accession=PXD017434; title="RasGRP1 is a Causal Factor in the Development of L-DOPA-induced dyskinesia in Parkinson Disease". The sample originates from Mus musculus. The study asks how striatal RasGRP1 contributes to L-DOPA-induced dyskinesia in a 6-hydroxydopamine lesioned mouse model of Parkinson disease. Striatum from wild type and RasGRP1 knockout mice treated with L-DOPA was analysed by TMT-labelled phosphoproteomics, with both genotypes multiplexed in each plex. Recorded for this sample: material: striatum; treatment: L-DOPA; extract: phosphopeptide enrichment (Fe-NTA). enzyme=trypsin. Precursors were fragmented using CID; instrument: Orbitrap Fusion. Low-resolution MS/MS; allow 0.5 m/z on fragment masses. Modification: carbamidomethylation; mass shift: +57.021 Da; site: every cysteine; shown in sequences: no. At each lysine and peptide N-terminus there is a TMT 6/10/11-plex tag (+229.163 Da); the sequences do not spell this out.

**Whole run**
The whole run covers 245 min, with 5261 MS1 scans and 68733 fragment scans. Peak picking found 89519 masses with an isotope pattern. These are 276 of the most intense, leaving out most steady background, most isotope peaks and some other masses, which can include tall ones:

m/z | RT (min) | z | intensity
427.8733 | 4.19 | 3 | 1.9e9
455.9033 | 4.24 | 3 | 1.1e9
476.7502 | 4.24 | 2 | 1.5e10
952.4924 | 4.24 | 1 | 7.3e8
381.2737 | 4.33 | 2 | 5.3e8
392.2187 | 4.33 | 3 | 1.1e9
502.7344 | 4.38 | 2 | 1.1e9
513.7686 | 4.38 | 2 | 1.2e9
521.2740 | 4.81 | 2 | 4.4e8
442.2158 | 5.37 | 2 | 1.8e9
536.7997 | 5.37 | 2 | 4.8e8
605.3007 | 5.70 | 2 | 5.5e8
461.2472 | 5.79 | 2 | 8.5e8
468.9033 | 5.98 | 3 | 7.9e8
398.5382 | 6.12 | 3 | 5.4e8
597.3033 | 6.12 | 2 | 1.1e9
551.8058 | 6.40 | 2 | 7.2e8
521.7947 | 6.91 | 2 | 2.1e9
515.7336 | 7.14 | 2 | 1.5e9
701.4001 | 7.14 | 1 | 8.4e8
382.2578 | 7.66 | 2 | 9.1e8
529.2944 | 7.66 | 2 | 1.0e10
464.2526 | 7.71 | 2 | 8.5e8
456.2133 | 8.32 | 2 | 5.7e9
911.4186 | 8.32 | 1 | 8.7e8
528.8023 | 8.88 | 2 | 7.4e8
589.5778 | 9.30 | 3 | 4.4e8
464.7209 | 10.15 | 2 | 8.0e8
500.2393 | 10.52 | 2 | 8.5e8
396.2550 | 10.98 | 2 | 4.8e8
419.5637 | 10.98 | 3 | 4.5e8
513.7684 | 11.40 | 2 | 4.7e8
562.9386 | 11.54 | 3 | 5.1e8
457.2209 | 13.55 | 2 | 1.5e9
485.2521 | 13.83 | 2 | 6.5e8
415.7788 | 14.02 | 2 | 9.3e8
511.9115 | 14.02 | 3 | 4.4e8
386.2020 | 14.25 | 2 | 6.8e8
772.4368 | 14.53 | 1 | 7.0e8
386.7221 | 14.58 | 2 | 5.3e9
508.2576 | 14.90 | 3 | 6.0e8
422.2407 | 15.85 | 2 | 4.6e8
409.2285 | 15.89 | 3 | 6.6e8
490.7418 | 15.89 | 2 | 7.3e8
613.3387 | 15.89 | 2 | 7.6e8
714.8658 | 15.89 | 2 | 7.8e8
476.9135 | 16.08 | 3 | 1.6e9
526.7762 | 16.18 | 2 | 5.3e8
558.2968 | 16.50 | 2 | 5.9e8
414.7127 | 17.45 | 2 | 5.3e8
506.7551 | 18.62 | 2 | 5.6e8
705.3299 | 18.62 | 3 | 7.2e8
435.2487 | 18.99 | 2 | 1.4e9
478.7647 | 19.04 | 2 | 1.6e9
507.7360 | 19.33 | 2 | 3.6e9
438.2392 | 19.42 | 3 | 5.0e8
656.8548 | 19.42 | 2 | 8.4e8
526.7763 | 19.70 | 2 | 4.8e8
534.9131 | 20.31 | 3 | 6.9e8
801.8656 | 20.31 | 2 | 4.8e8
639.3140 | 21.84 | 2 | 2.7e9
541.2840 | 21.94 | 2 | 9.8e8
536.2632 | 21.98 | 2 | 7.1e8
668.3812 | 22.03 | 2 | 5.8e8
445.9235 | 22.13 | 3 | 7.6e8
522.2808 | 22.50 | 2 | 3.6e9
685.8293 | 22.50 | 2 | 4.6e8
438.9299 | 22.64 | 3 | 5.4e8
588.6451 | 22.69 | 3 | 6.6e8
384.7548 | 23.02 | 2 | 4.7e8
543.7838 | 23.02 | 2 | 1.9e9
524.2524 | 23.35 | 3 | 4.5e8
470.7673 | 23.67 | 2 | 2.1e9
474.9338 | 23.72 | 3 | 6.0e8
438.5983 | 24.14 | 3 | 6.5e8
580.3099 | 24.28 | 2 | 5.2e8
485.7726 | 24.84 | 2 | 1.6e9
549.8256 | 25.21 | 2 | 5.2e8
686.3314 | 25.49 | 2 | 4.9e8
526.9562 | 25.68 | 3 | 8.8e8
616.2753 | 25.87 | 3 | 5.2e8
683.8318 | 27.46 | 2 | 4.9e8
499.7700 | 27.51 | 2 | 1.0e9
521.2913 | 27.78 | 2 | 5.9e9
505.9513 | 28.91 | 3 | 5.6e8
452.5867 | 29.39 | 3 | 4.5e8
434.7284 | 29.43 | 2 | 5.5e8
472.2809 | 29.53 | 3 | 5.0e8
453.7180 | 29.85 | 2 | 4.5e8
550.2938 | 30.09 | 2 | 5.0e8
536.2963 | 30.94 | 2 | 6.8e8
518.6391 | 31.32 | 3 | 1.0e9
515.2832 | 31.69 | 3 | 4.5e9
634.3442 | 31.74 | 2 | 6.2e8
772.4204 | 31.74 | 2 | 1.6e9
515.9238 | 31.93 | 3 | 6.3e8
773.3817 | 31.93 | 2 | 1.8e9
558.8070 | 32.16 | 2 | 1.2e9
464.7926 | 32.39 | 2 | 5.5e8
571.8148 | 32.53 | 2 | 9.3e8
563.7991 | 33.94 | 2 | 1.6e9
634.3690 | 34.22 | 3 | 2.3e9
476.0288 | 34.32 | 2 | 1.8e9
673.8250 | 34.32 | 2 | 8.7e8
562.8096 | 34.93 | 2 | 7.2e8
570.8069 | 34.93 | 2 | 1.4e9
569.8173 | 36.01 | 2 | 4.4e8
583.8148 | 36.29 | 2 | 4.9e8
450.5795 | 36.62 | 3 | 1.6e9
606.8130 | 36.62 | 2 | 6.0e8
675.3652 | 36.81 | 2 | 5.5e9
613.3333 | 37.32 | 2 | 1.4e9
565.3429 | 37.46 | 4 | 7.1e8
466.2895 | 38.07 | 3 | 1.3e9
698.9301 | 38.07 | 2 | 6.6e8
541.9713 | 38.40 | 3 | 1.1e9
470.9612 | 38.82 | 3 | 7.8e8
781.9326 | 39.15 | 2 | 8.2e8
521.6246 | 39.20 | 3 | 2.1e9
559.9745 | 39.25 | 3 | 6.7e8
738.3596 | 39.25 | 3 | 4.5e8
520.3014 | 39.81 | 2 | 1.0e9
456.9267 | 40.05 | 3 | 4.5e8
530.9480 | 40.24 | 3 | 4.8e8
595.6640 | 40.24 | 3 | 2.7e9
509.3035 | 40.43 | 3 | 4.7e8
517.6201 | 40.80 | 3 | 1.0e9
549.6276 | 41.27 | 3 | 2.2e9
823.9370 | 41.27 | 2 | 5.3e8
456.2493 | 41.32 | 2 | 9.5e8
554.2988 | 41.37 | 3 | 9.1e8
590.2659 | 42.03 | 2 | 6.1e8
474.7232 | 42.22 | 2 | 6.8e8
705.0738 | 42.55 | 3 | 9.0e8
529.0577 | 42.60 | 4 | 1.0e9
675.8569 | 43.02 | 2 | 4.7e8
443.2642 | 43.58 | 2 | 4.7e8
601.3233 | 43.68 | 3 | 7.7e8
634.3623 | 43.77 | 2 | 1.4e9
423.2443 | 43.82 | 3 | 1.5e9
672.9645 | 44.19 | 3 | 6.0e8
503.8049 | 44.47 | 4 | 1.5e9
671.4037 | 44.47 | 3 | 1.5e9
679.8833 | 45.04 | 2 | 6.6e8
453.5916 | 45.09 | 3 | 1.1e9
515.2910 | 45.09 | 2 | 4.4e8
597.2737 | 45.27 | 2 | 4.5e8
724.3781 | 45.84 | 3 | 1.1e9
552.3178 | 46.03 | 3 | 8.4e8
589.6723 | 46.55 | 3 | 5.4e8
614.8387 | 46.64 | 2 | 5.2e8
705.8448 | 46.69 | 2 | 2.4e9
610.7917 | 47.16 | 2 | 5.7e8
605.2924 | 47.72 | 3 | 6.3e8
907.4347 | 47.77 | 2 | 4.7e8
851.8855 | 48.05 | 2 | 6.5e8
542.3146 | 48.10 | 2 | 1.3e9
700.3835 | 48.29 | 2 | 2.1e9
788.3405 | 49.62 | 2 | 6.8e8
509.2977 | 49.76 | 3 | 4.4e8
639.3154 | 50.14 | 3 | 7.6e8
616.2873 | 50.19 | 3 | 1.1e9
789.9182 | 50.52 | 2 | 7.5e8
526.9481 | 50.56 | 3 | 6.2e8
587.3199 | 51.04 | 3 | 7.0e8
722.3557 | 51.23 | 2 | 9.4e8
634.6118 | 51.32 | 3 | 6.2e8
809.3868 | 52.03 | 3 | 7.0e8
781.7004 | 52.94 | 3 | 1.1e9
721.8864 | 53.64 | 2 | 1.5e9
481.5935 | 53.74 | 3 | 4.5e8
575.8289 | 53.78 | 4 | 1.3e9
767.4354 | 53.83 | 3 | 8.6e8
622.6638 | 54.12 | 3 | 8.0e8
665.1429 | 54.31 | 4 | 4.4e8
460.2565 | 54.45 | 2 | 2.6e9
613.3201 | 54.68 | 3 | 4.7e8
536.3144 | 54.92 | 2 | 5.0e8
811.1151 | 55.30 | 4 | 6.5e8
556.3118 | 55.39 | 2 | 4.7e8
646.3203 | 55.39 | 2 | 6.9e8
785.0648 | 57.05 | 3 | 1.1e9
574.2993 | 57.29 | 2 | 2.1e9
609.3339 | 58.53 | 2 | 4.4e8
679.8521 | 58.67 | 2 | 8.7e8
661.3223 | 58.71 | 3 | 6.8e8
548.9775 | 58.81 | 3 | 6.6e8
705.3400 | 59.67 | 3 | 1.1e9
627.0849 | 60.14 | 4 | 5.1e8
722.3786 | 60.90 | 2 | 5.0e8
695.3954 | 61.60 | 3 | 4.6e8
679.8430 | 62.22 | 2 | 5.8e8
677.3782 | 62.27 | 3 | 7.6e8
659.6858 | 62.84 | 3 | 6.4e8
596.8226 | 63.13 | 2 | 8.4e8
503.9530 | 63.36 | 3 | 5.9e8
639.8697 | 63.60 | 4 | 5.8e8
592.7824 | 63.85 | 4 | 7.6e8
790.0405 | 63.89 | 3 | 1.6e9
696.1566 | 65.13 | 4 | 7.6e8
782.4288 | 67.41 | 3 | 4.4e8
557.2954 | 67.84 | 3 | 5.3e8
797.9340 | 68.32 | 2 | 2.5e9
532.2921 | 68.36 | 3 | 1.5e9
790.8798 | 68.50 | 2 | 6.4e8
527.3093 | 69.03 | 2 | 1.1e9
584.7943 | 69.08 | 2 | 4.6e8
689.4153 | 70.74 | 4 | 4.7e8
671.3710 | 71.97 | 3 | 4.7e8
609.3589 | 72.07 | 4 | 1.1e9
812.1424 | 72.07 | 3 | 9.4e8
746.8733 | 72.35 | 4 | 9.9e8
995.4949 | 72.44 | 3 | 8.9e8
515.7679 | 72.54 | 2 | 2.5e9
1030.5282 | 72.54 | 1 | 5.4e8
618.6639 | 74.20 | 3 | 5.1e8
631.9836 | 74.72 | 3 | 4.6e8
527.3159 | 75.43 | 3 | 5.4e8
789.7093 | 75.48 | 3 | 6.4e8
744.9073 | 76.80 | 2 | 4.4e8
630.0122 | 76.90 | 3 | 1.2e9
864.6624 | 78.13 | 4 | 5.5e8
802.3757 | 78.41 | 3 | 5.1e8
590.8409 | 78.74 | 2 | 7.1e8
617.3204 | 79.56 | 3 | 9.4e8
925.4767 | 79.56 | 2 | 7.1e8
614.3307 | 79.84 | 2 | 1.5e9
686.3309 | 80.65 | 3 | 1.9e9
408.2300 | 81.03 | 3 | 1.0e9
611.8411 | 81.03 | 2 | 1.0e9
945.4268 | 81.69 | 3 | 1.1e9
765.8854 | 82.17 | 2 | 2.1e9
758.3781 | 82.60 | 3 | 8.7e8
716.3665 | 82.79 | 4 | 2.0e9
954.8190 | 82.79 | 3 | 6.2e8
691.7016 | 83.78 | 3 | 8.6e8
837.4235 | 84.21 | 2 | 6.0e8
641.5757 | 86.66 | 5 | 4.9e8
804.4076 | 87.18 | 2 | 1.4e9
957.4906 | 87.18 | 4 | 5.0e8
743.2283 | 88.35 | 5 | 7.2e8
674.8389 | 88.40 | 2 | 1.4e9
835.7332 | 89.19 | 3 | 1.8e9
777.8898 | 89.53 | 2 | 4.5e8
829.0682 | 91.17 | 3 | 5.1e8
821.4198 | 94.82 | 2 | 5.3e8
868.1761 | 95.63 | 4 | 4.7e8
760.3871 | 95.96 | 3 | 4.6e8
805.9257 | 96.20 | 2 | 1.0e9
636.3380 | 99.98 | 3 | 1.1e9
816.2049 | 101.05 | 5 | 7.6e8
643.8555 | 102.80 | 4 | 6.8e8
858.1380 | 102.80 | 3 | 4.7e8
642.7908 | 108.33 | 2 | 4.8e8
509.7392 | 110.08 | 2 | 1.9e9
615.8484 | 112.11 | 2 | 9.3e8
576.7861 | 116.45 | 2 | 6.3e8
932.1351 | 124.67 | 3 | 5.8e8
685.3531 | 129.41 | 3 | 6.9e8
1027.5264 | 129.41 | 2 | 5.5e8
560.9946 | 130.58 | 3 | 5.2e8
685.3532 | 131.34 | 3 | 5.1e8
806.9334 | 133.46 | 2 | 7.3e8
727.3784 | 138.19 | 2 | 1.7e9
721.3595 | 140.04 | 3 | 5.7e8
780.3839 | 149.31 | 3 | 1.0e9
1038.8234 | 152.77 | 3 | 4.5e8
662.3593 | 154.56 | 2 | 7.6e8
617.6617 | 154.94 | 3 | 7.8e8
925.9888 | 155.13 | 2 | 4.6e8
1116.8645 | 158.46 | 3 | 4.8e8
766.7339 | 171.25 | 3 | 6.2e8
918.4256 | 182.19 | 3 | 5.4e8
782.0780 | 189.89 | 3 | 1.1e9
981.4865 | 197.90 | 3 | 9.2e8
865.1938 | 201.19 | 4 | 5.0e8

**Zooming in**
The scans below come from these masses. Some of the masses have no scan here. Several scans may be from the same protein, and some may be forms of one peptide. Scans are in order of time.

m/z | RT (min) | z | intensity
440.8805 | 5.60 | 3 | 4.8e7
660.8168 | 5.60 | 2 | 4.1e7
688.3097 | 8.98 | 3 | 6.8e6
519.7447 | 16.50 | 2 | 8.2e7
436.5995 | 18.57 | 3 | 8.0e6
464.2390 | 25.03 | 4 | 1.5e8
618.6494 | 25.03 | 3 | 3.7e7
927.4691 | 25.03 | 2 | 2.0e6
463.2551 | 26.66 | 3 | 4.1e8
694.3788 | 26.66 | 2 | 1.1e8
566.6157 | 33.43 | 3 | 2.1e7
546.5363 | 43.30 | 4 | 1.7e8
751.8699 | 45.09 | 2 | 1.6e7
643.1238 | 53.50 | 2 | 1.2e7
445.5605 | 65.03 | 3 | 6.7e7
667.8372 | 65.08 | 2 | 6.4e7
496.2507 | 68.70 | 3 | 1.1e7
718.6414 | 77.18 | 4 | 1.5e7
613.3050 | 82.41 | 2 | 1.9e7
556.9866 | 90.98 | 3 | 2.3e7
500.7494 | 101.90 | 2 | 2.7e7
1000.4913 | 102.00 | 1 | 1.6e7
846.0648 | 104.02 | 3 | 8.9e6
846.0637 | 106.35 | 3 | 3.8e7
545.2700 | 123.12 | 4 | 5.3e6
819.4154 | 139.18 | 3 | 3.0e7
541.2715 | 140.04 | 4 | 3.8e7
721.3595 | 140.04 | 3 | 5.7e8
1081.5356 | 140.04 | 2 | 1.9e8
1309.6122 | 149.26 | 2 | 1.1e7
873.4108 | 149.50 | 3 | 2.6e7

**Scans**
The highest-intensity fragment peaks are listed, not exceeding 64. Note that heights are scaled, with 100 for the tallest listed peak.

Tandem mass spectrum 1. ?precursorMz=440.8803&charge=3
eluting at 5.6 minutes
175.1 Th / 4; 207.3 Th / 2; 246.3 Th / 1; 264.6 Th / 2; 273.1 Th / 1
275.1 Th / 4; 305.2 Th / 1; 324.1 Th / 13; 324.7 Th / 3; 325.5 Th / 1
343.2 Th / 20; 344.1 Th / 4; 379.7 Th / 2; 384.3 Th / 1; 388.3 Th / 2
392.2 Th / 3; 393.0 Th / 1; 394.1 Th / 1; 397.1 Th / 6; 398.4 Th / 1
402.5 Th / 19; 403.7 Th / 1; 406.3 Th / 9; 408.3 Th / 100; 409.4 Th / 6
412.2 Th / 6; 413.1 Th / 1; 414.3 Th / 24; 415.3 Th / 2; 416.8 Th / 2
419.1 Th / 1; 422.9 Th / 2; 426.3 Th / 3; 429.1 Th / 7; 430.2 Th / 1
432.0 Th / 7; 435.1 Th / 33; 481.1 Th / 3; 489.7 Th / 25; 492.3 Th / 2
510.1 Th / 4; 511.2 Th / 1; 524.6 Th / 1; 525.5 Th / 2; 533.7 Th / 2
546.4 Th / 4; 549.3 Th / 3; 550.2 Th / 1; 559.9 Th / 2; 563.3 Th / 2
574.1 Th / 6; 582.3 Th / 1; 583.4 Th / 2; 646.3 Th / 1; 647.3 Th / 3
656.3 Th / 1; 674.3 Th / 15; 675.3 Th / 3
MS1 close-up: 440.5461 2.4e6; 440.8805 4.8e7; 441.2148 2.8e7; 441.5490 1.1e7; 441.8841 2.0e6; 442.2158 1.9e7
Annotation: 175.1: y1 +R, 343.2: y3 +PA, 510.1: y4 +S(ph), 647.3: y5 +H, 324.1: y5++, 416.8: y7++ +GQ, 546.4: b4, 674.3: b5 +Q, 406.3: b6++ +H, 412.2: y4-H3PO4, 492.3: y4-H2O, 549.3: y5-H3PO4, 489.7: b7++ or b8-H3PO4++, 408.3: p-H3PO4+++, 435.1: p-H2O+++, 413.1: y4-H3PO4 isotope, 511.2: y4 isotope, 550.2: y5-H3PO4 isotope, 675.3: b5 isotope
Peptide candidates:
#1 SATGQHS(ph)PAR (0.99)

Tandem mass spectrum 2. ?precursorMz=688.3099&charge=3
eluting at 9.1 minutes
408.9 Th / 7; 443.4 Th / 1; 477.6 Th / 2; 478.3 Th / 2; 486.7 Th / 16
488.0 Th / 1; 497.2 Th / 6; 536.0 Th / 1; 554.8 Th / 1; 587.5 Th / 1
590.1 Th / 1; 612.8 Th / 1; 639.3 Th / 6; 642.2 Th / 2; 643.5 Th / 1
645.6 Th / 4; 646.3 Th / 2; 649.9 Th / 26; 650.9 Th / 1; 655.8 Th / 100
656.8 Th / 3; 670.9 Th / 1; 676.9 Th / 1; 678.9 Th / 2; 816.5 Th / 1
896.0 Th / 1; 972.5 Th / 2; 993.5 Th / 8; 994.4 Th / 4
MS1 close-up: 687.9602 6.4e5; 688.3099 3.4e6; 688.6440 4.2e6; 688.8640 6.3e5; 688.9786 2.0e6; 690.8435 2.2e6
Annotation: 993.5: y9, 497.2: y9++, 408.9: b5++, 972.5: b7-H3PO4, 486.7: b7-H3PO4++, 655.8: p-H3PO4+++, 994.4: y9 isotope
Peptide candidates:
#1 GREEDSS(ph)PGPQSQSHR (0.85)
#2 GREEDS(ph)SPGPQSQSHR (0.05)

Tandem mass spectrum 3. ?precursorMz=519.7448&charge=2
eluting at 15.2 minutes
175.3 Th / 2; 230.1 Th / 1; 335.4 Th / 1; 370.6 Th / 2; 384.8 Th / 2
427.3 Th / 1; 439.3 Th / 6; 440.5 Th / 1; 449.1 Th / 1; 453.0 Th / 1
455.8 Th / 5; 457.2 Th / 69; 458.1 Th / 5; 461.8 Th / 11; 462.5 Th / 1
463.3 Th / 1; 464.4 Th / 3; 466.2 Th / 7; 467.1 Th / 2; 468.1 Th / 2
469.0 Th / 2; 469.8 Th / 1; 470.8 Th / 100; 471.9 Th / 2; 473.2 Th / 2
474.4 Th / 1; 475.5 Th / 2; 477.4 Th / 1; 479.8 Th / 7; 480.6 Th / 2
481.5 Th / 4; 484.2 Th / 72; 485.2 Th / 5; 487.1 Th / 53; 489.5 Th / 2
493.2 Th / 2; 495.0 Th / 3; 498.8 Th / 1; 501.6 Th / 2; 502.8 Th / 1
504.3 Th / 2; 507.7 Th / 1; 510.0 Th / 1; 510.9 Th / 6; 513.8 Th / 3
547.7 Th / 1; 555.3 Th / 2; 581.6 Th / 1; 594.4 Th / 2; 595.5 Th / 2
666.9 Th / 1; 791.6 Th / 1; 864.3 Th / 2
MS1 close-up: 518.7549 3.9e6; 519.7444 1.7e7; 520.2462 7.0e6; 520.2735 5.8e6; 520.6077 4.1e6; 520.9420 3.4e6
Annotation: 484.2: y4, 864.3: b6, 466.2: y4-H2O, 457.2: b3-H3PO4, 470.8: p-H3PO4++, 510.9: p-H2O++, 458.1: b3-H3PO4 isotope, 467.1: y4-H2O isotope, 485.2: y4 isotope
Peptide candidates:
#1 AS(ph)SPPDR (0.40)
#2 ASS(ph)PPDR (0.40)

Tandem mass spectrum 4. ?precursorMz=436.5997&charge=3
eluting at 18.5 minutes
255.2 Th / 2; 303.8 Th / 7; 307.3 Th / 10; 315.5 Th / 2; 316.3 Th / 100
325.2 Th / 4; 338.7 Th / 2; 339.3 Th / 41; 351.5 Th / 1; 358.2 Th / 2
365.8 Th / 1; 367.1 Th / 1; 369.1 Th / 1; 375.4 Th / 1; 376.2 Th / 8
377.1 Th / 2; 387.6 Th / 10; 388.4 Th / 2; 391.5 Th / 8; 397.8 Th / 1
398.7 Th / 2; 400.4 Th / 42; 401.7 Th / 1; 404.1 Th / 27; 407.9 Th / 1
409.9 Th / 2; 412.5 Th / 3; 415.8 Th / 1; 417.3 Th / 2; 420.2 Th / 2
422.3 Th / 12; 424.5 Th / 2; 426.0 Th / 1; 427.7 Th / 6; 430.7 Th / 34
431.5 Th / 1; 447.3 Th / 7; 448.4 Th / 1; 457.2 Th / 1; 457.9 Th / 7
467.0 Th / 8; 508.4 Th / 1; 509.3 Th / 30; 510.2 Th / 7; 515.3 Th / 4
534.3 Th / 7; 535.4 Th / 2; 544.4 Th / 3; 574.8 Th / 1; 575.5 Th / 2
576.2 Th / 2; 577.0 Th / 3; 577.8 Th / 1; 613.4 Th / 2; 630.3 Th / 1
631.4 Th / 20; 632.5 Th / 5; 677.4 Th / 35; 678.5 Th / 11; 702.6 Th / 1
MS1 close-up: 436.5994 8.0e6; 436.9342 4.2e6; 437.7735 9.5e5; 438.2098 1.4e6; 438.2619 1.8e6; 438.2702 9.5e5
Annotation: 376.2: y1 +K, 447.3: y2 +A, 534.3: y3 +S, 631.4: y4 +P, 316.3: y4++, 400.4: y6++ +PA, 509.3: b3 +HAA, 303.8: b4++ +P, 677.4: b5 +A, 387.6: b6++ +P, 467.0: b8++ +SA, 613.4: y4-H2O, 307.3: y4-H2O++, 422.3: b7-H2O++, 339.3: b5++ or a1, 430.7: p-H2O+++, 377.1: y1 isotope, 448.4: y2 isotope, 510.2: b3 isotope, 535.4: y3 isotope, 632.5: y4 isotope, 678.5: b5 isotope
Peptide candidates:
#1 HAAPAPSAK (0.99)

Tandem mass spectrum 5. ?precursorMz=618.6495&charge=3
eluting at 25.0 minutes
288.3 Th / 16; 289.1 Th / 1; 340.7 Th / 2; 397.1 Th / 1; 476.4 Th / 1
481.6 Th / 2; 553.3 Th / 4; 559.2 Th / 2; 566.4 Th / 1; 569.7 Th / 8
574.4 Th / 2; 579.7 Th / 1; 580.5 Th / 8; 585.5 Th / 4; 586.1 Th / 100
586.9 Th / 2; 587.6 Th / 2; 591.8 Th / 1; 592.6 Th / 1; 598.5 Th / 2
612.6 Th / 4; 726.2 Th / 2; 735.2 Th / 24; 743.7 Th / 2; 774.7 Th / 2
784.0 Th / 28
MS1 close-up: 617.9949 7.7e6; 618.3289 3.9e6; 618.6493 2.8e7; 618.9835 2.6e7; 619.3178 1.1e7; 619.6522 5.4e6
Annotation: 288.3: y2 +IR, 784.0: b11++, 340.7: b4-H3PO4++, 580.5: b8-H2O++, 735.2: y12++ or b11-H3PO4++, 586.1: p-H3PO4+++
Peptide candidates:
#1 RQPS(ph)IASQHHDIR (0.95)

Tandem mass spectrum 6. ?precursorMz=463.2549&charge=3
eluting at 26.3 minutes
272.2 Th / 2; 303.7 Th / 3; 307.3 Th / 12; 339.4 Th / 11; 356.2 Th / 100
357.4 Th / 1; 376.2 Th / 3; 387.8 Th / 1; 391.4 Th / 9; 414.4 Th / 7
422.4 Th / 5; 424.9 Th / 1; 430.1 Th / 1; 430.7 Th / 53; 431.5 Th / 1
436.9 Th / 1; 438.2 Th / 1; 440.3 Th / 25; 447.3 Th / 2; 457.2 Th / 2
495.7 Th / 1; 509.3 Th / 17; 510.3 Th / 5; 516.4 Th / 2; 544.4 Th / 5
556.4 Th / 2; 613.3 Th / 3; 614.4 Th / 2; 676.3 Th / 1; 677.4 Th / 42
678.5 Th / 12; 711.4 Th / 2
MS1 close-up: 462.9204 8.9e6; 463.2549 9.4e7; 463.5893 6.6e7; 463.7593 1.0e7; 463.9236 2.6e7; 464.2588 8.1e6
Relative to scan 4, this peptide measures about 79.97 Da heavier. Recurring here: that scan's b3, b4++, b5, y1 and y2. Moved by the same mass, divided by the ion's charge: that scan's y4 to 711.4, y4++ to 356.2, y6++ to 440.3.
Annotation: 376.2: y1 +K, 447.3: y2 +A, 711.4: y4 +PS(ph), 356.2: y4++, 440.3: y6++ +PA, 509.3: b3 +HAA, 303.7: b4++ +P, 677.4: b5 +A, 339.4: b5++, 516.4: y3-H3PO4, 613.3: y4-H3PO4, 307.3: y4-H3PO4++, 391.4: y6-H3PO4++, 422.4: b7-H3PO4++, 430.7: p-H3PO4+++, 510.3: b3 isotope, 678.5: b5 isotope
Peptide candidates:
#1 HAAPAPS(ph)AK (0.99)

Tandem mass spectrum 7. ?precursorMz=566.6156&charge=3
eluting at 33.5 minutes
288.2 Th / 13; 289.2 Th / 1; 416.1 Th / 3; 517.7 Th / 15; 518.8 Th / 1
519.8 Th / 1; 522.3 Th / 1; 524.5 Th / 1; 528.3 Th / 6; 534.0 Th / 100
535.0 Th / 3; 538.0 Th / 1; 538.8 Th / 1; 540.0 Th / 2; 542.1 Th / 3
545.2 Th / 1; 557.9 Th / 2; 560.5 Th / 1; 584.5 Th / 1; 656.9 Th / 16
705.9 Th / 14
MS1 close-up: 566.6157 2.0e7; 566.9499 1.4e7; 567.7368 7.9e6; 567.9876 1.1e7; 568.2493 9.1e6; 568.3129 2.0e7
Annotation: 288.2: y2 +IR, 705.9: b10++, 656.9: b10-H3PO4++, 534.0: p-H3PO4+++
Peptide candidates:
#1 QPS(ph)IASQHHDIR (0.60)
#2 QPSIAS(ph)QHHDIR (0.30)

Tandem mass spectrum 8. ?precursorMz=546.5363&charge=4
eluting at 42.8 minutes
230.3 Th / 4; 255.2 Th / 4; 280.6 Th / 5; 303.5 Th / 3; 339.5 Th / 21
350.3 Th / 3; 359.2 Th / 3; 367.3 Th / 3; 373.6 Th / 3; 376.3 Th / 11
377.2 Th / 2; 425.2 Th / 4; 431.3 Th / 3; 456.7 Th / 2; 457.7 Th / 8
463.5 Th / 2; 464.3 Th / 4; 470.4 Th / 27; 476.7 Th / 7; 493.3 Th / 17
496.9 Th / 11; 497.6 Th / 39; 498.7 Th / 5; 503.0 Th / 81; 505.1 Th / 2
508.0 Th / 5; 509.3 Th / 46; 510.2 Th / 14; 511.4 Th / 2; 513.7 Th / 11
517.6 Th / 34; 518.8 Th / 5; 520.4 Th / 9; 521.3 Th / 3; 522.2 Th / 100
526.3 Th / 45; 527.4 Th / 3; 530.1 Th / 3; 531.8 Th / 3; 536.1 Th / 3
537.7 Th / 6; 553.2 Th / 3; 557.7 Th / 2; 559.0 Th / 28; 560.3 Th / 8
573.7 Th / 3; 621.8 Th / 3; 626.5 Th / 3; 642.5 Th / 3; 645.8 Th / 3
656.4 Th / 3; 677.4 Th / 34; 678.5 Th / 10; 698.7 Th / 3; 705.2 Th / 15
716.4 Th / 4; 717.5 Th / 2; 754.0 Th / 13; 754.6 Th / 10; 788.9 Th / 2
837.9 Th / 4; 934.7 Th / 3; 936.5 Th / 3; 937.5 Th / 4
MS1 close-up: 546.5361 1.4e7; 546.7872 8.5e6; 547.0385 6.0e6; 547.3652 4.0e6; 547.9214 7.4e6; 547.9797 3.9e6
Compared with scan 6, this peptide measures about 795.37 Da heavier. Recurring here: that scan's b3, b5, b5++ and y1. Moved by the same mass, divided by the ion's charge: scan 6's y4++ to 754.0 (y9++ here), y6++ to 837.9 (y11++ here).
Annotation: 376.3: y1 +K, 560.3: y3 +PS, 621.8: y7++, 754.0: y9++ +PS(ph), 503.0: y9+++, 837.9: y11++ +PA, 559.0: y11+++, 367.3: b1 +H, 509.3: b3 +AA, 677.4: b5 +PA, 339.5: b5++, 716.4: y5-H3PO4, 656.4: y8-H3PO4++, 705.2: y8++ or y9-H3PO4++, 522.2: p-H3PO4++++, 377.2: y1 isotope, 510.2: b3 isotope, 678.5: b5 isotope, 717.5: y5-H3PO4 isotope
Peptide candidates:
#1 HAAPAPS(ph)AKSS(ph)PSK (0.55)
#2 HAAPAPSAKS(ph)S(ph)PSK (0.35)
#3 HAAPAPS(ph)AKS(ph)SPSK (0.10)

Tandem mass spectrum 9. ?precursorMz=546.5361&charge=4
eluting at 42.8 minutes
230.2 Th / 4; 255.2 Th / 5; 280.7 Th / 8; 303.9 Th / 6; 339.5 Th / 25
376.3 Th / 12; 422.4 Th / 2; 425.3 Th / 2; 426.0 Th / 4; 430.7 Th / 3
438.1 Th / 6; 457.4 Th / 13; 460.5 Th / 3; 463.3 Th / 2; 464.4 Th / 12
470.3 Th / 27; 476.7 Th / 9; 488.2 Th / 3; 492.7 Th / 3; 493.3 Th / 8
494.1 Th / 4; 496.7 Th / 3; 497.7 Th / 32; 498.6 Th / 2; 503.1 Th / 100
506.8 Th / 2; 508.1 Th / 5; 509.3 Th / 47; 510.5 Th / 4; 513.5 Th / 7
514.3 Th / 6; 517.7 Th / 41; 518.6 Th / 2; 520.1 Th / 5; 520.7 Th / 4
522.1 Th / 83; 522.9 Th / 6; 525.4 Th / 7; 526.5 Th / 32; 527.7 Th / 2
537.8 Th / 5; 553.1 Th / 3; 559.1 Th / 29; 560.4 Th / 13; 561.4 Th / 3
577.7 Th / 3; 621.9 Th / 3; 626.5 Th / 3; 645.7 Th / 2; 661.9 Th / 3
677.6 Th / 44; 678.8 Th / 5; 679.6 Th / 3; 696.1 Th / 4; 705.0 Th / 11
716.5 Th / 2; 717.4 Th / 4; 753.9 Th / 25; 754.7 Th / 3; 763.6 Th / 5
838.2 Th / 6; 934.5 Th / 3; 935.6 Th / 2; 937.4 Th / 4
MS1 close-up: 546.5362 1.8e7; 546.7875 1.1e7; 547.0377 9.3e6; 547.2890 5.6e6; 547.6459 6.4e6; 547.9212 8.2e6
Against scan 6, this peptide measures about 795.37 Da heavier. Shared peaks include that scan's b3, b5, b5++ and y1. Shifted by that mass, divided by the ion's charge: scan 6's y4++ to 753.9 (y9++ here).
Annotation: 376.3: y1 +K, 463.3: y2 +S, 560.4: y3 +P, 621.9: y7++, 753.9: y9++ +PS(ph), 503.1: y9+++, 559.1: y11+++ +PA, 509.3: b3 +HAA, 677.6: b5 +PA, 339.5: b5++, 506.8: b8++ +PS(ph)A, 457.4: b9+++ +K, 705.0: y9-H3PO4++, 422.4: b7-H3PO4++, 763.6: b11-H3PO4++, 526.5: y10+++ or y11-H3PO4+++, 522.1: p-H3PO4++++, 510.5: b3 isotope, 561.4: y3 isotope
Peptide candidates:
#1 HAAPAPS(ph)AKSS(ph)PSK (0.65)
#2 HAAPAPSAKS(ph)S(ph)PSK (0.25)
#3 HAAPAPS(ph)AKS(ph)SPSK (0.10)

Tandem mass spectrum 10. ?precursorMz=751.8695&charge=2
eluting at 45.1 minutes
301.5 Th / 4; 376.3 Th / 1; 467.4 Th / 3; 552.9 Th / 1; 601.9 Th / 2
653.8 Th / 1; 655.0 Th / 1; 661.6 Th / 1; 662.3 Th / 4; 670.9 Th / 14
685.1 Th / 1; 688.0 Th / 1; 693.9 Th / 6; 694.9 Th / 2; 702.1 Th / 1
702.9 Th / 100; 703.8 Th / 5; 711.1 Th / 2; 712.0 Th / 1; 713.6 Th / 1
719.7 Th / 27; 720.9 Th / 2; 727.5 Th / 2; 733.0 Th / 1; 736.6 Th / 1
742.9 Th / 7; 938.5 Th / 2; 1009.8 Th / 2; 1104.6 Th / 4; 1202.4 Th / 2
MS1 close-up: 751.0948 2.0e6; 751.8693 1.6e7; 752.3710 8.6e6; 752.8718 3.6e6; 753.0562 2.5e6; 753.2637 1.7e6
Annotation: 662.3: y5, 601.9: y9++, 1104.6: y9-H3PO4, 467.4: b3-H3PO4, 702.9: p-H3PO4++, 742.9: p-H2O++
Peptide candidates:
#1 APS(ph)M(ox)EGTAGK (0.99)

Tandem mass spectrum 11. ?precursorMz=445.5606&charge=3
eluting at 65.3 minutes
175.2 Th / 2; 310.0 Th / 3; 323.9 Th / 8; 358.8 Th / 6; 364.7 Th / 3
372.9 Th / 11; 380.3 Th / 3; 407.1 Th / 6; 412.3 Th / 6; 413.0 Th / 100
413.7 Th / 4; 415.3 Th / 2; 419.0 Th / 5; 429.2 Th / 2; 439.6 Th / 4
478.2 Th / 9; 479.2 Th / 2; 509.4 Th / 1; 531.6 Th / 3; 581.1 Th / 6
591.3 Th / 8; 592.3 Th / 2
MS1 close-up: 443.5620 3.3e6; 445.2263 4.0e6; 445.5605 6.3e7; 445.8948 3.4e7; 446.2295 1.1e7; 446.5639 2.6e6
Annotation: 175.2: y1 +R, 478.2: y4 +TSD, 591.3: y5 +I, 364.7: y6++ +H, 372.9: b4++, 581.1: b8++, 412.3: b2-H3PO4, 509.4: b3-H3PO4, 323.9: b4-H3PO4++, 380.3: b5-H3PO4++, 531.6: b8-H3PO4++, 413.0: p-H3PO4+++, 439.6: p-H2O+++, 479.2: y4 isotope, 592.3: y5 isotope
Peptide candidates:
#1 S(ph)IPHITSDR (0.99)

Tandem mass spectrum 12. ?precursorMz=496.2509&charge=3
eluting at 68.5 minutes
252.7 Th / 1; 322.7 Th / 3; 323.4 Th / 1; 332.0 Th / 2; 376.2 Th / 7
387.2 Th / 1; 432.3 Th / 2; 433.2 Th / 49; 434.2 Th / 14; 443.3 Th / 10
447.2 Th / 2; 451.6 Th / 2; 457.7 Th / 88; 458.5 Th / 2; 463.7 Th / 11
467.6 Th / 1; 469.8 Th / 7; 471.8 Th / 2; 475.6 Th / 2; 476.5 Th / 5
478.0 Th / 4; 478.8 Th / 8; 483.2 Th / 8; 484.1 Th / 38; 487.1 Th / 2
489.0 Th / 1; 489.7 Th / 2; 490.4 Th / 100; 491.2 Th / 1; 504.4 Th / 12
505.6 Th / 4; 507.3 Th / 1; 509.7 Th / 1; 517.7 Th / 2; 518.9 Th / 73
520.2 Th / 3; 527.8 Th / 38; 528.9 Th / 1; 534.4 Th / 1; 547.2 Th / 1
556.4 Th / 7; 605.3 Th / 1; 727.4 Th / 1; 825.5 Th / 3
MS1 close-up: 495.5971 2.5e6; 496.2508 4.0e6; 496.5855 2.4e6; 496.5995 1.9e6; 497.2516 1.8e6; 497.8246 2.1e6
Annotation: 376.2: y1 +K, 433.2: y2 +G, 504.4: y3 +A, 332.0: y5++ +GT, 825.5: b5, 527.8: b8++ +GTA, 556.4: b9++ +G, 322.7: y5-H2O++, 727.4: b5-H3PO4, 443.3: b7-H3PO4++, 483.2: b7-H2O++, 478.8: b8-H3PO4++, 518.9: b8-H2O++, 463.7: p-H3PO4+++, 490.4: p-H2O+++, 434.2: y2 isotope
Peptide candidates:
#1 APS(ph)MEGTAGK (0.85)
#2 APSMEGT(ph)AGK (0.10)

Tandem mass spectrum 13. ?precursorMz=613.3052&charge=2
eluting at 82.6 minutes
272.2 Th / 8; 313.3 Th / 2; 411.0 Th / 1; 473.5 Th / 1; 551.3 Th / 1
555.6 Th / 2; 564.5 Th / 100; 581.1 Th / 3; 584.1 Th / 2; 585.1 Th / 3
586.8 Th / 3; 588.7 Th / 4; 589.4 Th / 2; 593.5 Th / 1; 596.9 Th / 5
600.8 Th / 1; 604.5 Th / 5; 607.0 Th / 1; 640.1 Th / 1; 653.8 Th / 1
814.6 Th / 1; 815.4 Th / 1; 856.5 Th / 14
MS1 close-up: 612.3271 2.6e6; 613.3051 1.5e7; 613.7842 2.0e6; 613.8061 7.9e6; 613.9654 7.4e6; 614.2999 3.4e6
Annotation: nothing assigned
Peptide candidates: no confident match

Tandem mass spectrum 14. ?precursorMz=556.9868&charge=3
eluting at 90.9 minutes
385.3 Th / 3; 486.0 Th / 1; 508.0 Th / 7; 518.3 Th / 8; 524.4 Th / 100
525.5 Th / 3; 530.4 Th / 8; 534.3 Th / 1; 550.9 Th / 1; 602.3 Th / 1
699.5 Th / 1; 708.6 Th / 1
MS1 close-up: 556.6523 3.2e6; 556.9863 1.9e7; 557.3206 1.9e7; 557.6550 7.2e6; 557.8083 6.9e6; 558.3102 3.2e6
Annotation: 602.3: y5, 385.3: b3-H3PO4++, 524.4: p-H3PO4+++
Peptide candidates:
#1 KLS(ph)SIGIQER (0.50)
#2 KLSS(ph)IGIQER (0.10)

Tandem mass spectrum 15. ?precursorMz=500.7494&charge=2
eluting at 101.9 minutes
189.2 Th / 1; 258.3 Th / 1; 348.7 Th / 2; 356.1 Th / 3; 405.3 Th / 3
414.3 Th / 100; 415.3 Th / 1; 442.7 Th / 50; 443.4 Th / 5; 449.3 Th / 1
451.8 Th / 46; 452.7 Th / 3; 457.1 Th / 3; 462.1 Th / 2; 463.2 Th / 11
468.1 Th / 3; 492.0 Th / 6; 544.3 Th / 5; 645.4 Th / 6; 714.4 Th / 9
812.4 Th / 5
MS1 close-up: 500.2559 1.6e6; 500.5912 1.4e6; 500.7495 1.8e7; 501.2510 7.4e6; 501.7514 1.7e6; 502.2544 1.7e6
Annotation: 356.1: y3 +S(ph)LG, 457.1: y4 +T, 544.3: b3 +SNI, 645.4: b4 +T, 812.4: b5 +S(ph), 258.3: y3-H3PO4, 414.3: b2-NH3, 714.4: b5-H3PO4, 451.8: p-H3PO4++, 492.0: p-H2O++, 415.3: b2-NH3 isotope
Peptide candidates:
#1 SNITS(ph)LG (0.98)

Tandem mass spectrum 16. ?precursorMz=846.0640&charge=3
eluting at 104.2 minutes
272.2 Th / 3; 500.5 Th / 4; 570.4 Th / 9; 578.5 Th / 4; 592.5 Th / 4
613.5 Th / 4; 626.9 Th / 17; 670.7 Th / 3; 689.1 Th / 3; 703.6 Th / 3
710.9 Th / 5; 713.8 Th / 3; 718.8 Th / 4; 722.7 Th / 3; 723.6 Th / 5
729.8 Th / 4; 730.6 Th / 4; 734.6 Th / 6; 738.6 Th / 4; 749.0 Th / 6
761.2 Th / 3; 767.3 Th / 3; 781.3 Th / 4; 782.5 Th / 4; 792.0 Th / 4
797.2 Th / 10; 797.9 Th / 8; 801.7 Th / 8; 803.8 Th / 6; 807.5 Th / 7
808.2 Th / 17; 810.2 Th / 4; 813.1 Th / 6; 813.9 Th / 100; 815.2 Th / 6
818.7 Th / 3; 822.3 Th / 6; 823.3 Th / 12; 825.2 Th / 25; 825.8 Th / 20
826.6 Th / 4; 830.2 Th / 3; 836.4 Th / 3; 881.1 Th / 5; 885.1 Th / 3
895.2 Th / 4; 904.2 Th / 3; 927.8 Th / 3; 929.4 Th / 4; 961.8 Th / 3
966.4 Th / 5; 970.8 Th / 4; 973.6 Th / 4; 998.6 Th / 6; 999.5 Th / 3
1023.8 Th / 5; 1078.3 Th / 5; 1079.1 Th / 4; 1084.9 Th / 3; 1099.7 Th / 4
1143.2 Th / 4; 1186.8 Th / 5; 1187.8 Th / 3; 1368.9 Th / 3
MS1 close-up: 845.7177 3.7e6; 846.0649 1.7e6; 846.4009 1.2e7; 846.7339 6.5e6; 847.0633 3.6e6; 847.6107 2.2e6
Annotation: 272.2: y2 +PR, 1099.7: y10, 807.5: y14++, 825.2: y7-H2O, 570.4: b8-H3PO4++, 626.9: b9-H3PO4++, 734.6: b12-H3PO4++, 813.9: p-H3PO4+++
Peptide candidates:
#1 NLHQSNFS(ph)LSGAQIDDNNPR (0.75)
#2 NLHQS(ph)NFSLSGAQIDDNNPR (0.20)

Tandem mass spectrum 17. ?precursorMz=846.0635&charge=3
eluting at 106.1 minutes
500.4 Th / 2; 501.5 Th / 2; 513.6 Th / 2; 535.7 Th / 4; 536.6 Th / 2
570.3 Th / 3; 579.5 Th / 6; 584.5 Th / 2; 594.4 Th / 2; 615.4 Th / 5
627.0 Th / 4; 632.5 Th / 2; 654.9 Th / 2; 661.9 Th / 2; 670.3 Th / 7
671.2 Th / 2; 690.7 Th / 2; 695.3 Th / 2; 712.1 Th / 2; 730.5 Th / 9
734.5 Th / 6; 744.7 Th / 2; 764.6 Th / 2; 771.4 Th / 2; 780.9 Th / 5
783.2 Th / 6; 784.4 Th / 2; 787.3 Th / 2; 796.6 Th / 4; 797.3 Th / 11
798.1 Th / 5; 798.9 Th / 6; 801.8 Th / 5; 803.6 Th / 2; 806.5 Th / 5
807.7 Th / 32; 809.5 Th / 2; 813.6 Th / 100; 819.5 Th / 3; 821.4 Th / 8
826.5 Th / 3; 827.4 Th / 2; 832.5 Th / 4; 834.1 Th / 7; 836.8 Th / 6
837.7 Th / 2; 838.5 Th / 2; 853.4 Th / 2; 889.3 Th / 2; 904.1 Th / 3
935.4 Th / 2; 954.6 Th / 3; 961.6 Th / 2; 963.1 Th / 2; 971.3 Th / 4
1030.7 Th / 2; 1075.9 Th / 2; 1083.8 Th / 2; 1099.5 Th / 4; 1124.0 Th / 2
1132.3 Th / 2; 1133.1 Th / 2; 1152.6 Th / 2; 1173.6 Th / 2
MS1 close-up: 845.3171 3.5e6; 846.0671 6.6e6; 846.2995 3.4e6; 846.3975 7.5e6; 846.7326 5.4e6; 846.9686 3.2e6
Annotation: 500.4: y4, 615.4: y5 +D, 730.5: y6 +D, 1099.5: y10, 807.7: y14++, 809.5: b5, 904.1: b14++, 570.3: b8-H3PO4++, 627.0: b9-H3PO4++, 670.3: b10-H3PO4++, 813.6: p-H3PO4+++
Peptide candidates:
#1 NLHQSNFS(ph)LSGAQIDDNNPR (0.65)
#2 NLHQSNFSLS(ph)GAQIDDNNPR (0.30)

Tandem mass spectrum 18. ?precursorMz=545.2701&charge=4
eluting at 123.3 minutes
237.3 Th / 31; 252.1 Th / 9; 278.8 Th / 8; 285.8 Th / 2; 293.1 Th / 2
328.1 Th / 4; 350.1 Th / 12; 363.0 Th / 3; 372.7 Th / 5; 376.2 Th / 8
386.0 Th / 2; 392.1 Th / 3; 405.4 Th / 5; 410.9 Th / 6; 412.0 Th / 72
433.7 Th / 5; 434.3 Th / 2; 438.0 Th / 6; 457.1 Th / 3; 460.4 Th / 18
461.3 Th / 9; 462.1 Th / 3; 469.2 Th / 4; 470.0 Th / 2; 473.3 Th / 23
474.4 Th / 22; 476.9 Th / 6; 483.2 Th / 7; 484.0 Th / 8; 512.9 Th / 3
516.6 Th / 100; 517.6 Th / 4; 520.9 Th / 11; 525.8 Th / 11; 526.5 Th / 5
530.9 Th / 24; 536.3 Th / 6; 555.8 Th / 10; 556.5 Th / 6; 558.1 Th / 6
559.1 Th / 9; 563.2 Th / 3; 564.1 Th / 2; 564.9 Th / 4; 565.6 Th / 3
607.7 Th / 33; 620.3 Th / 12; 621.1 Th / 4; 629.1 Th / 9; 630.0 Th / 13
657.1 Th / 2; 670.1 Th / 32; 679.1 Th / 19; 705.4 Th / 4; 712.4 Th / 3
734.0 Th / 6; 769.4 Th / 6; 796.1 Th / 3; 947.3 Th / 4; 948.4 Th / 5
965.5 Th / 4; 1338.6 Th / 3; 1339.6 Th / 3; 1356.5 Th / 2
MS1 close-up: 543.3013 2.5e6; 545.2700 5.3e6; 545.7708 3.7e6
Annotation: 376.2: y1 +K, 473.3: y2 +P, 237.3: y2++, 412.0: y5++ +PAT(ph), 525.8: y7++ +EV, 607.7: y8++ +Y, 705.4: y10++ +PV, 734.0: y11++ +G, 434.3: b2 +GM(ox), 712.4: b4 +YD, 769.4: b5 +G, 965.5: b7 +PV, 564.9: b8++ +Y, 629.1: b9++ +E, 1356.5: b10 +V, 679.1: b10++, 278.8: y3-H3PO4++, 476.9: y7-H3PO4++, 555.8: b8-H2O++, 620.3: b9-H2O++, 1338.6: b10-H2O, 670.1: b10-H2O++, 520.9: p-H3PO4++++
Peptide candidates:
#1 GM(ox)YDGPVYEVPAT(ph)PK (0.99)

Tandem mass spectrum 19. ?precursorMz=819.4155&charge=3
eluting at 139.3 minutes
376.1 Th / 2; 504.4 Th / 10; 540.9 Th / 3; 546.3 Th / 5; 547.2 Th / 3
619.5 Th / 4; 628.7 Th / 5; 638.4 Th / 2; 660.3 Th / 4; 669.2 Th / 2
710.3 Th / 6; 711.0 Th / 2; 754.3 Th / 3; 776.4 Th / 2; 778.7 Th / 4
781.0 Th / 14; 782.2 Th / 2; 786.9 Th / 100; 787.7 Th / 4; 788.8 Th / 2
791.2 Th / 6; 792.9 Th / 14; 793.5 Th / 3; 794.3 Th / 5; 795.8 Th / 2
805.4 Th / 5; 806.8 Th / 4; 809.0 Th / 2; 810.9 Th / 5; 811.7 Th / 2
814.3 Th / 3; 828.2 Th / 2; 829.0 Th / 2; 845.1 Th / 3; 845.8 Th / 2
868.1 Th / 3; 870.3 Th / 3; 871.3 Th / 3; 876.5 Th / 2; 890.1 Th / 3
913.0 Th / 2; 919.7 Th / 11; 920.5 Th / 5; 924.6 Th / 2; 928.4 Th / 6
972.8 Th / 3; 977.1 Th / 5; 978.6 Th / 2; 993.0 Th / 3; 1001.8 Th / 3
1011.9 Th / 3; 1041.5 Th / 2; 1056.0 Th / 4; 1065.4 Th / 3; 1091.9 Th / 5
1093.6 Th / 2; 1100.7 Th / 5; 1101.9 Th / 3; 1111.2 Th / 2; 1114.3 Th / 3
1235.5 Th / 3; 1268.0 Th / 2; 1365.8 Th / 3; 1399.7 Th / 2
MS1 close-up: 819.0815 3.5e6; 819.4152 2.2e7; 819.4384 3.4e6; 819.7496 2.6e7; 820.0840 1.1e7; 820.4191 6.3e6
Annotation: 504.4: y4, 619.5: y5 +D, 1091.9: y7 +KD, 845.8: y12++, 638.4: b3 +S(ph)IQ, 1365.8: b9, 919.7: b11++ +KD, 928.4: b12-H3PO4++, 786.9: p-H3PO4+++
Peptide candidates:
#1 S(ph)IQEIQELDKDDESLR (0.99)

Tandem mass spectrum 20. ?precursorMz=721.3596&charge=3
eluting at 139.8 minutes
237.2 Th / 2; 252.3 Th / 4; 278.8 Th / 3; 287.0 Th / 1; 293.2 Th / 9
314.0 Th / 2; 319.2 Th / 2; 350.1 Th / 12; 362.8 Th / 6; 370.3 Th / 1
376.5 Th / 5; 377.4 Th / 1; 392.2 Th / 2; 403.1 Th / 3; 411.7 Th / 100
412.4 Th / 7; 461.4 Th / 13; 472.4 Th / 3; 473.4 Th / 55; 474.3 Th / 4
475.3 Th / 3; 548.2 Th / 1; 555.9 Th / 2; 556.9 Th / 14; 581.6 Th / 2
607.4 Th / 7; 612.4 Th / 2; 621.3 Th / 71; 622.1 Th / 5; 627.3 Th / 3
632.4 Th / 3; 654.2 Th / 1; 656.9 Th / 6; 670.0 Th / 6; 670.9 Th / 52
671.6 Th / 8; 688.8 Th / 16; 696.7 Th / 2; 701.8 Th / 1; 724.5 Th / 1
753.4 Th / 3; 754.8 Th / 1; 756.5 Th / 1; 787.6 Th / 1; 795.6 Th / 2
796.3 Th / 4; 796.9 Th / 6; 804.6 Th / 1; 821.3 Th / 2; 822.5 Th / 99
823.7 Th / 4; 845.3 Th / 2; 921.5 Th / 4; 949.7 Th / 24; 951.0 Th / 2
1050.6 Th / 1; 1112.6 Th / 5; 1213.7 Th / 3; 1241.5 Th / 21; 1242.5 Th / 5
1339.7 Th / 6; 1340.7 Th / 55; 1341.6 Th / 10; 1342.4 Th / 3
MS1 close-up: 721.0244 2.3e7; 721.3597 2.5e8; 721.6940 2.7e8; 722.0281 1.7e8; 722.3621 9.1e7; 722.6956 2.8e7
Compared with scan 18, this peptide measures about 15.99 Da lighter. Recurring here: scan 18's y2, y2++, y5++ and y8++. Shifted by that mass, divided by the ion's charge: scan 18's b5 to 753.4, b8++ to 556.9, b9++ to 621.3, b10 to 1340.7, b10++ to 670.9.
Annotation: 473.4: y2 +PK, 237.2: y2++, 822.5: y5 +PAT(ph), 411.7: y5++, 921.5: y6 +V, 461.4: y6++, 1050.6: y7 +E, 1213.7: y8 +Y, 607.4: y8++, 753.4: b5, 1112.6: b8 +PVY, 556.9: b8++, 1241.5: b9 +E, 621.3: b9++, 1340.7: b10 +V, 670.9: b10++, 278.8: y3-H3PO4++, 724.5: y5-H3PO4, 362.8: y5-H3PO4++, 688.8: p-H3PO4+++, 474.3: y2 isotope, 1242.5: b9 isotope, 1341.6: b10 isotope
Peptide candidates:
#1 GMYDGPVYEVPAT(ph)PK (0.99)

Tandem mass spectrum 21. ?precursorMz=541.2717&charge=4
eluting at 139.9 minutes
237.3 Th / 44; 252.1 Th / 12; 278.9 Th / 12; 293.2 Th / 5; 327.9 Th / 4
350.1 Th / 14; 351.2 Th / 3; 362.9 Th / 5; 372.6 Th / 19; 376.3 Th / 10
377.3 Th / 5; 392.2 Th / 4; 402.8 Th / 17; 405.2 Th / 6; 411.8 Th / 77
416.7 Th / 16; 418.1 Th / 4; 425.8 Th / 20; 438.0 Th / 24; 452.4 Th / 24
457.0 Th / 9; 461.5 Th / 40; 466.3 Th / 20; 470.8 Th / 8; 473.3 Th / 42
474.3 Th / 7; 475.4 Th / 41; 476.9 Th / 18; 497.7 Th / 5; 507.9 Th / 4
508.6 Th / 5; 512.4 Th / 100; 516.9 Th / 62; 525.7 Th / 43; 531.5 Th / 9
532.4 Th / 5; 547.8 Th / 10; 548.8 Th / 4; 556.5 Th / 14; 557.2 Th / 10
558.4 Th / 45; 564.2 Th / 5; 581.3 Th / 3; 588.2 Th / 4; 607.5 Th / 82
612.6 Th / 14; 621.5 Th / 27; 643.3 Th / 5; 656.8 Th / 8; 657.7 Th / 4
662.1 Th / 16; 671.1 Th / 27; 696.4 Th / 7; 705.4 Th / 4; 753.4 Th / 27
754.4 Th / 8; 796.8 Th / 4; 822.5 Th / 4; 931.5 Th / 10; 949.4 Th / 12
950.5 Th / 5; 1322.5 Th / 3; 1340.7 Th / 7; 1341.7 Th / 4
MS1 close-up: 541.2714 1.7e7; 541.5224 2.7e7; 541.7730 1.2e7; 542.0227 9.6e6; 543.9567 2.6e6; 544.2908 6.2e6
Same neutral mass as scan 20, in a different charge state and at about the same time. Recurring here: scan 20's b10, b10++, y2, y2++, y5, y5++, y6++ and y8++.
Annotation: 376.3: y1 +K, 473.3: y2 +P, 237.3: y2++, 327.9: y3++ +T(ph), 822.5: y5 +PA, 411.8: y5++, 461.5: y6++ +V, 525.7: y7++ +E, 607.5: y8++ +Y, 705.4: y10++ +PV, 418.1: b2 +GM, 581.3: b3 +Y, 696.4: b4 +D, 753.4: b5 +G, 425.8: b6++ +P, 949.4: b7 +V, 475.4: b7++, 557.2: b8++ +Y, 621.5: b9++ +E, 1340.7: b10 +V, 671.1: b10++, 278.9: y3-H3PO4++, 362.9: y5-H3PO4++, 476.9: y7-H3PO4++, 558.4: y8-H3PO4++, 931.5: b7-H2O, 466.3: b7-H2O++, 547.8: b8-H2O++, 612.6: b9-H2O++, 1322.5: b10-H2O, 662.1: b10-H2O++, 516.9: p-H3PO4++++, 474.3: y2 isotope, 754.4: b5 isotope, 950.5: b7 isotope, 1341.7: b10 isotope
Peptide candidates:
#1 GMYDGPVYEVPAT(ph)PK (0.99)

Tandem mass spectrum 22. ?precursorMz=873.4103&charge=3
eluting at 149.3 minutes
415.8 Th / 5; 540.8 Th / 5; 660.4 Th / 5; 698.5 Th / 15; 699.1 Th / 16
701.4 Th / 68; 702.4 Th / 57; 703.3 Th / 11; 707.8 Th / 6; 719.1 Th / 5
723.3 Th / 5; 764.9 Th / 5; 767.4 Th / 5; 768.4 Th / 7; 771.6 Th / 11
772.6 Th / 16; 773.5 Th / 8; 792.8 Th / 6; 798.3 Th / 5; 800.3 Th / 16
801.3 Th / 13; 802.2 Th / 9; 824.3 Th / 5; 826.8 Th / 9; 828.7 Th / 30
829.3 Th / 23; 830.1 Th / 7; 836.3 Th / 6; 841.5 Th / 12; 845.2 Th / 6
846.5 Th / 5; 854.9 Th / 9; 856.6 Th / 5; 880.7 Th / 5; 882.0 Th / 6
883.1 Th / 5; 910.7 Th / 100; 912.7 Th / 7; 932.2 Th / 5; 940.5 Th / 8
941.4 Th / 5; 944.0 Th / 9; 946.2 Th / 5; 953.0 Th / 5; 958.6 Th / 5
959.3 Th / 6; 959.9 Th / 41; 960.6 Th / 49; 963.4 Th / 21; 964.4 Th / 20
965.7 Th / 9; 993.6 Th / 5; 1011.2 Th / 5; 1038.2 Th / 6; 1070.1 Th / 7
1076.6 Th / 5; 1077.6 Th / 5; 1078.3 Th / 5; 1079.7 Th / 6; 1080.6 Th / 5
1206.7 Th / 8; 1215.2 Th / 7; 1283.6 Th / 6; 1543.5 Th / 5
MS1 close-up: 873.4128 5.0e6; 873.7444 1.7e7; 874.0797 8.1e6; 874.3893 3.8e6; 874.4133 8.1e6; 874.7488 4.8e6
Annotation: 701.4: y6, 800.3: y7 +V, 963.4: y8 +Y, 1076.6: y9 +I, 940.5: b6, 771.6: b12++, 828.7: b13++ +I, 959.9: b15++ +YV, 698.5: b11-H2O++, 941.4: b6 isotope
Peptide candidates:
#1 QNS(ph)ATESADSIEIYVPEAQTR (0.60)
#2 QNSAT(ph)ESADSIEIYVPEAQTR (0.20)
#3 QNSATES(ph)ADSIEIYVPEAQTR (0.10)

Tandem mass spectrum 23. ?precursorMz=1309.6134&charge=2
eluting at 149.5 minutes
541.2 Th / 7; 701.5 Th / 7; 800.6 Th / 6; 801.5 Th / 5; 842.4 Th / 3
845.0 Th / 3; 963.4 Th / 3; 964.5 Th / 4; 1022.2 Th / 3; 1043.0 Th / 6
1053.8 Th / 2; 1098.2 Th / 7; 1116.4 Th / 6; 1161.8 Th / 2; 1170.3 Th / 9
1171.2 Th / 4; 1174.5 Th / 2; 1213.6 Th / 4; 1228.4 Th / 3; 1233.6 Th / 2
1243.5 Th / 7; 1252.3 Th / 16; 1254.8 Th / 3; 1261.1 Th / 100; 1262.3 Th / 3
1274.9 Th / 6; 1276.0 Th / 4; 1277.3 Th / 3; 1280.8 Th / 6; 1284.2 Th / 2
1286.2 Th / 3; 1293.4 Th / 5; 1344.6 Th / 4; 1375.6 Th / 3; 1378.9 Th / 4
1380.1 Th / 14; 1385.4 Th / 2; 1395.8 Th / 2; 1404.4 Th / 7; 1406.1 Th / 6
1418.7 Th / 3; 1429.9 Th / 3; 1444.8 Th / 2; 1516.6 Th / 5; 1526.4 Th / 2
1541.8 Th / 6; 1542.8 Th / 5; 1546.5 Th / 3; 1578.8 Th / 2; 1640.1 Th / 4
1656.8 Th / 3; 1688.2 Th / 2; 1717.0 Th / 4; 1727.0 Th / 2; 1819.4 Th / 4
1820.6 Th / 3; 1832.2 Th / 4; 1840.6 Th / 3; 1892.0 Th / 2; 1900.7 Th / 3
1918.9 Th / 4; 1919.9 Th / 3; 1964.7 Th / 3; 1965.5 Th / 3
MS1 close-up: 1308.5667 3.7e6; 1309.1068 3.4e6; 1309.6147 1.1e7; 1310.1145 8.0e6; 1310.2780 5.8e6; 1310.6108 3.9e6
Annotation: 701.5: y6, 800.6: y7 +V, 1213.6: b9, 1542.8: b12 +SIE, 1892.0: y17-NH3, 1395.8: b11-H2O, 1444.8: b12-H3PO4
Peptide candidates:
#1 QNS(ph)ATESADSIEIYVPEAQTR (0.70)
#2 QNSAT(ph)ESADSIEIYVPEAQTR (0.10)
#3 QNSATES(ph)ADSIEIYVPEAQTR (0.10)

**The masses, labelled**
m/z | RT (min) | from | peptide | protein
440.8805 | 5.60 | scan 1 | SATGQHS(ph)PAR | Ccdc92
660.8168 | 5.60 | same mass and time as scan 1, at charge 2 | SATGQHS(ph)PAR | Ccdc92
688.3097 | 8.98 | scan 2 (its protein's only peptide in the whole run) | GREEDSS(ph)PGPQSQSHR (site uncertain) | Zrsr2-ps1 (rests on one peptide)
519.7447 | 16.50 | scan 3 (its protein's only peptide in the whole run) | AS(ph)SPPDR (only a guess) | Arglu1, if the peptide is right (rests on one peptide)
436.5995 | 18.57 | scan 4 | HAAPAPSAK | Crmp1
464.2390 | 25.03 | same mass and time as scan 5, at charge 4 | RQPS(ph)IASQHHDIR | Atp2b1
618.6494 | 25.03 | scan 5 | RQPS(ph)IASQHHDIR | Atp2b1
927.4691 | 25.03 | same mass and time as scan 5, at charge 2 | RQPS(ph)IASQHHDIR | Atp2b1
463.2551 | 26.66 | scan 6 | HAAPAPS(ph)AK | Crmp1
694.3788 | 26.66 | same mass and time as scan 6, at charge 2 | HAAPAPS(ph)AK | Crmp1
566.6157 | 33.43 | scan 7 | QPS(ph)IASQHHDIR (site uncertain) | Atp2b1
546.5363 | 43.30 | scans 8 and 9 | HAAPAPS(ph)AKSS(ph)PSK (site uncertain) | Crmp1
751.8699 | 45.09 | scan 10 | APS(ph)M(ox)EGTAGK | Dlgap4
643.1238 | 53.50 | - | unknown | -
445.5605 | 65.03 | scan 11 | S(ph)IPHITSDR | Crmp1
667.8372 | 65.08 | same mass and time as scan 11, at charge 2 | S(ph)IPHITSDR | Crmp1
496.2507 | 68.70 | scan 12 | APS(ph)MEGTAGK (site uncertain) | Dlgap4
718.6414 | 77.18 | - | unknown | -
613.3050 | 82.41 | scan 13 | unknown | -
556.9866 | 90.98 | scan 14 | KLS(ph)SIGIQER (uncertain) | a variant or close relative of Dlgap4, if the peptide is right
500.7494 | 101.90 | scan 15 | SNITS(ph)LG | Crmp1
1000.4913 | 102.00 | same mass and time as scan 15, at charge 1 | SNITS(ph)LG | Crmp1
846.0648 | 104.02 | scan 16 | NLHQSNFS(ph)LSGAQIDDNNPR (site uncertain) | Crmp1
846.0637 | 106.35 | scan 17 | NLHQSNFS(ph)LSGAQIDDNNPR (site uncertain) | Crmp1
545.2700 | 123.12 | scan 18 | GM(ox)YDGPVYEVPAT(ph)PK | Crmp1
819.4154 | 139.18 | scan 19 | S(ph)IQEIQELDKDDESLR | Arhgdia
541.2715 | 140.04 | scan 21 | GMYDGPVYEVPAT(ph)PK | Crmp1
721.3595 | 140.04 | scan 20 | GMYDGPVYEVPAT(ph)PK | Crmp1
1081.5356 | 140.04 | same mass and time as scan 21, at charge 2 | GMYDGPVYEVPAT(ph)PK | Crmp1
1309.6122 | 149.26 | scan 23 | QNS(ph)ATESADSIEIYVPEAQTR (site uncertain) | Dlgap4
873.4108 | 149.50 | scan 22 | QNS(ph)ATESADSIEIYVPEAQTR (site uncertain) | Dlgap4

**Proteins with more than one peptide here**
- Scans 4, 6, 8, 9, 11, 15, 16, 17, 18, 20 and 21: 6 peptides of Dihydropyrimidinase-related protein 1 (Crmp1, P97427). These scans cover residues 8-16, 497-525, 533-552 and 566-572 of its 572 residues.
- Scans 5 and 7: 2 peptides of ATPase, Ca++ transporting, plasma membrane 1 (Atp2b1, A0A1W2P772). These scans cover residues 204-216 of its 317 residues.
- Scans 10, 12, 22 and 23: 2 peptides of Disks large-associated protein 4 (Dlgap4, B1AZP2). These scans cover residues 154-163 and 971-991 of its 992 residues. Scan 14 may belong here too.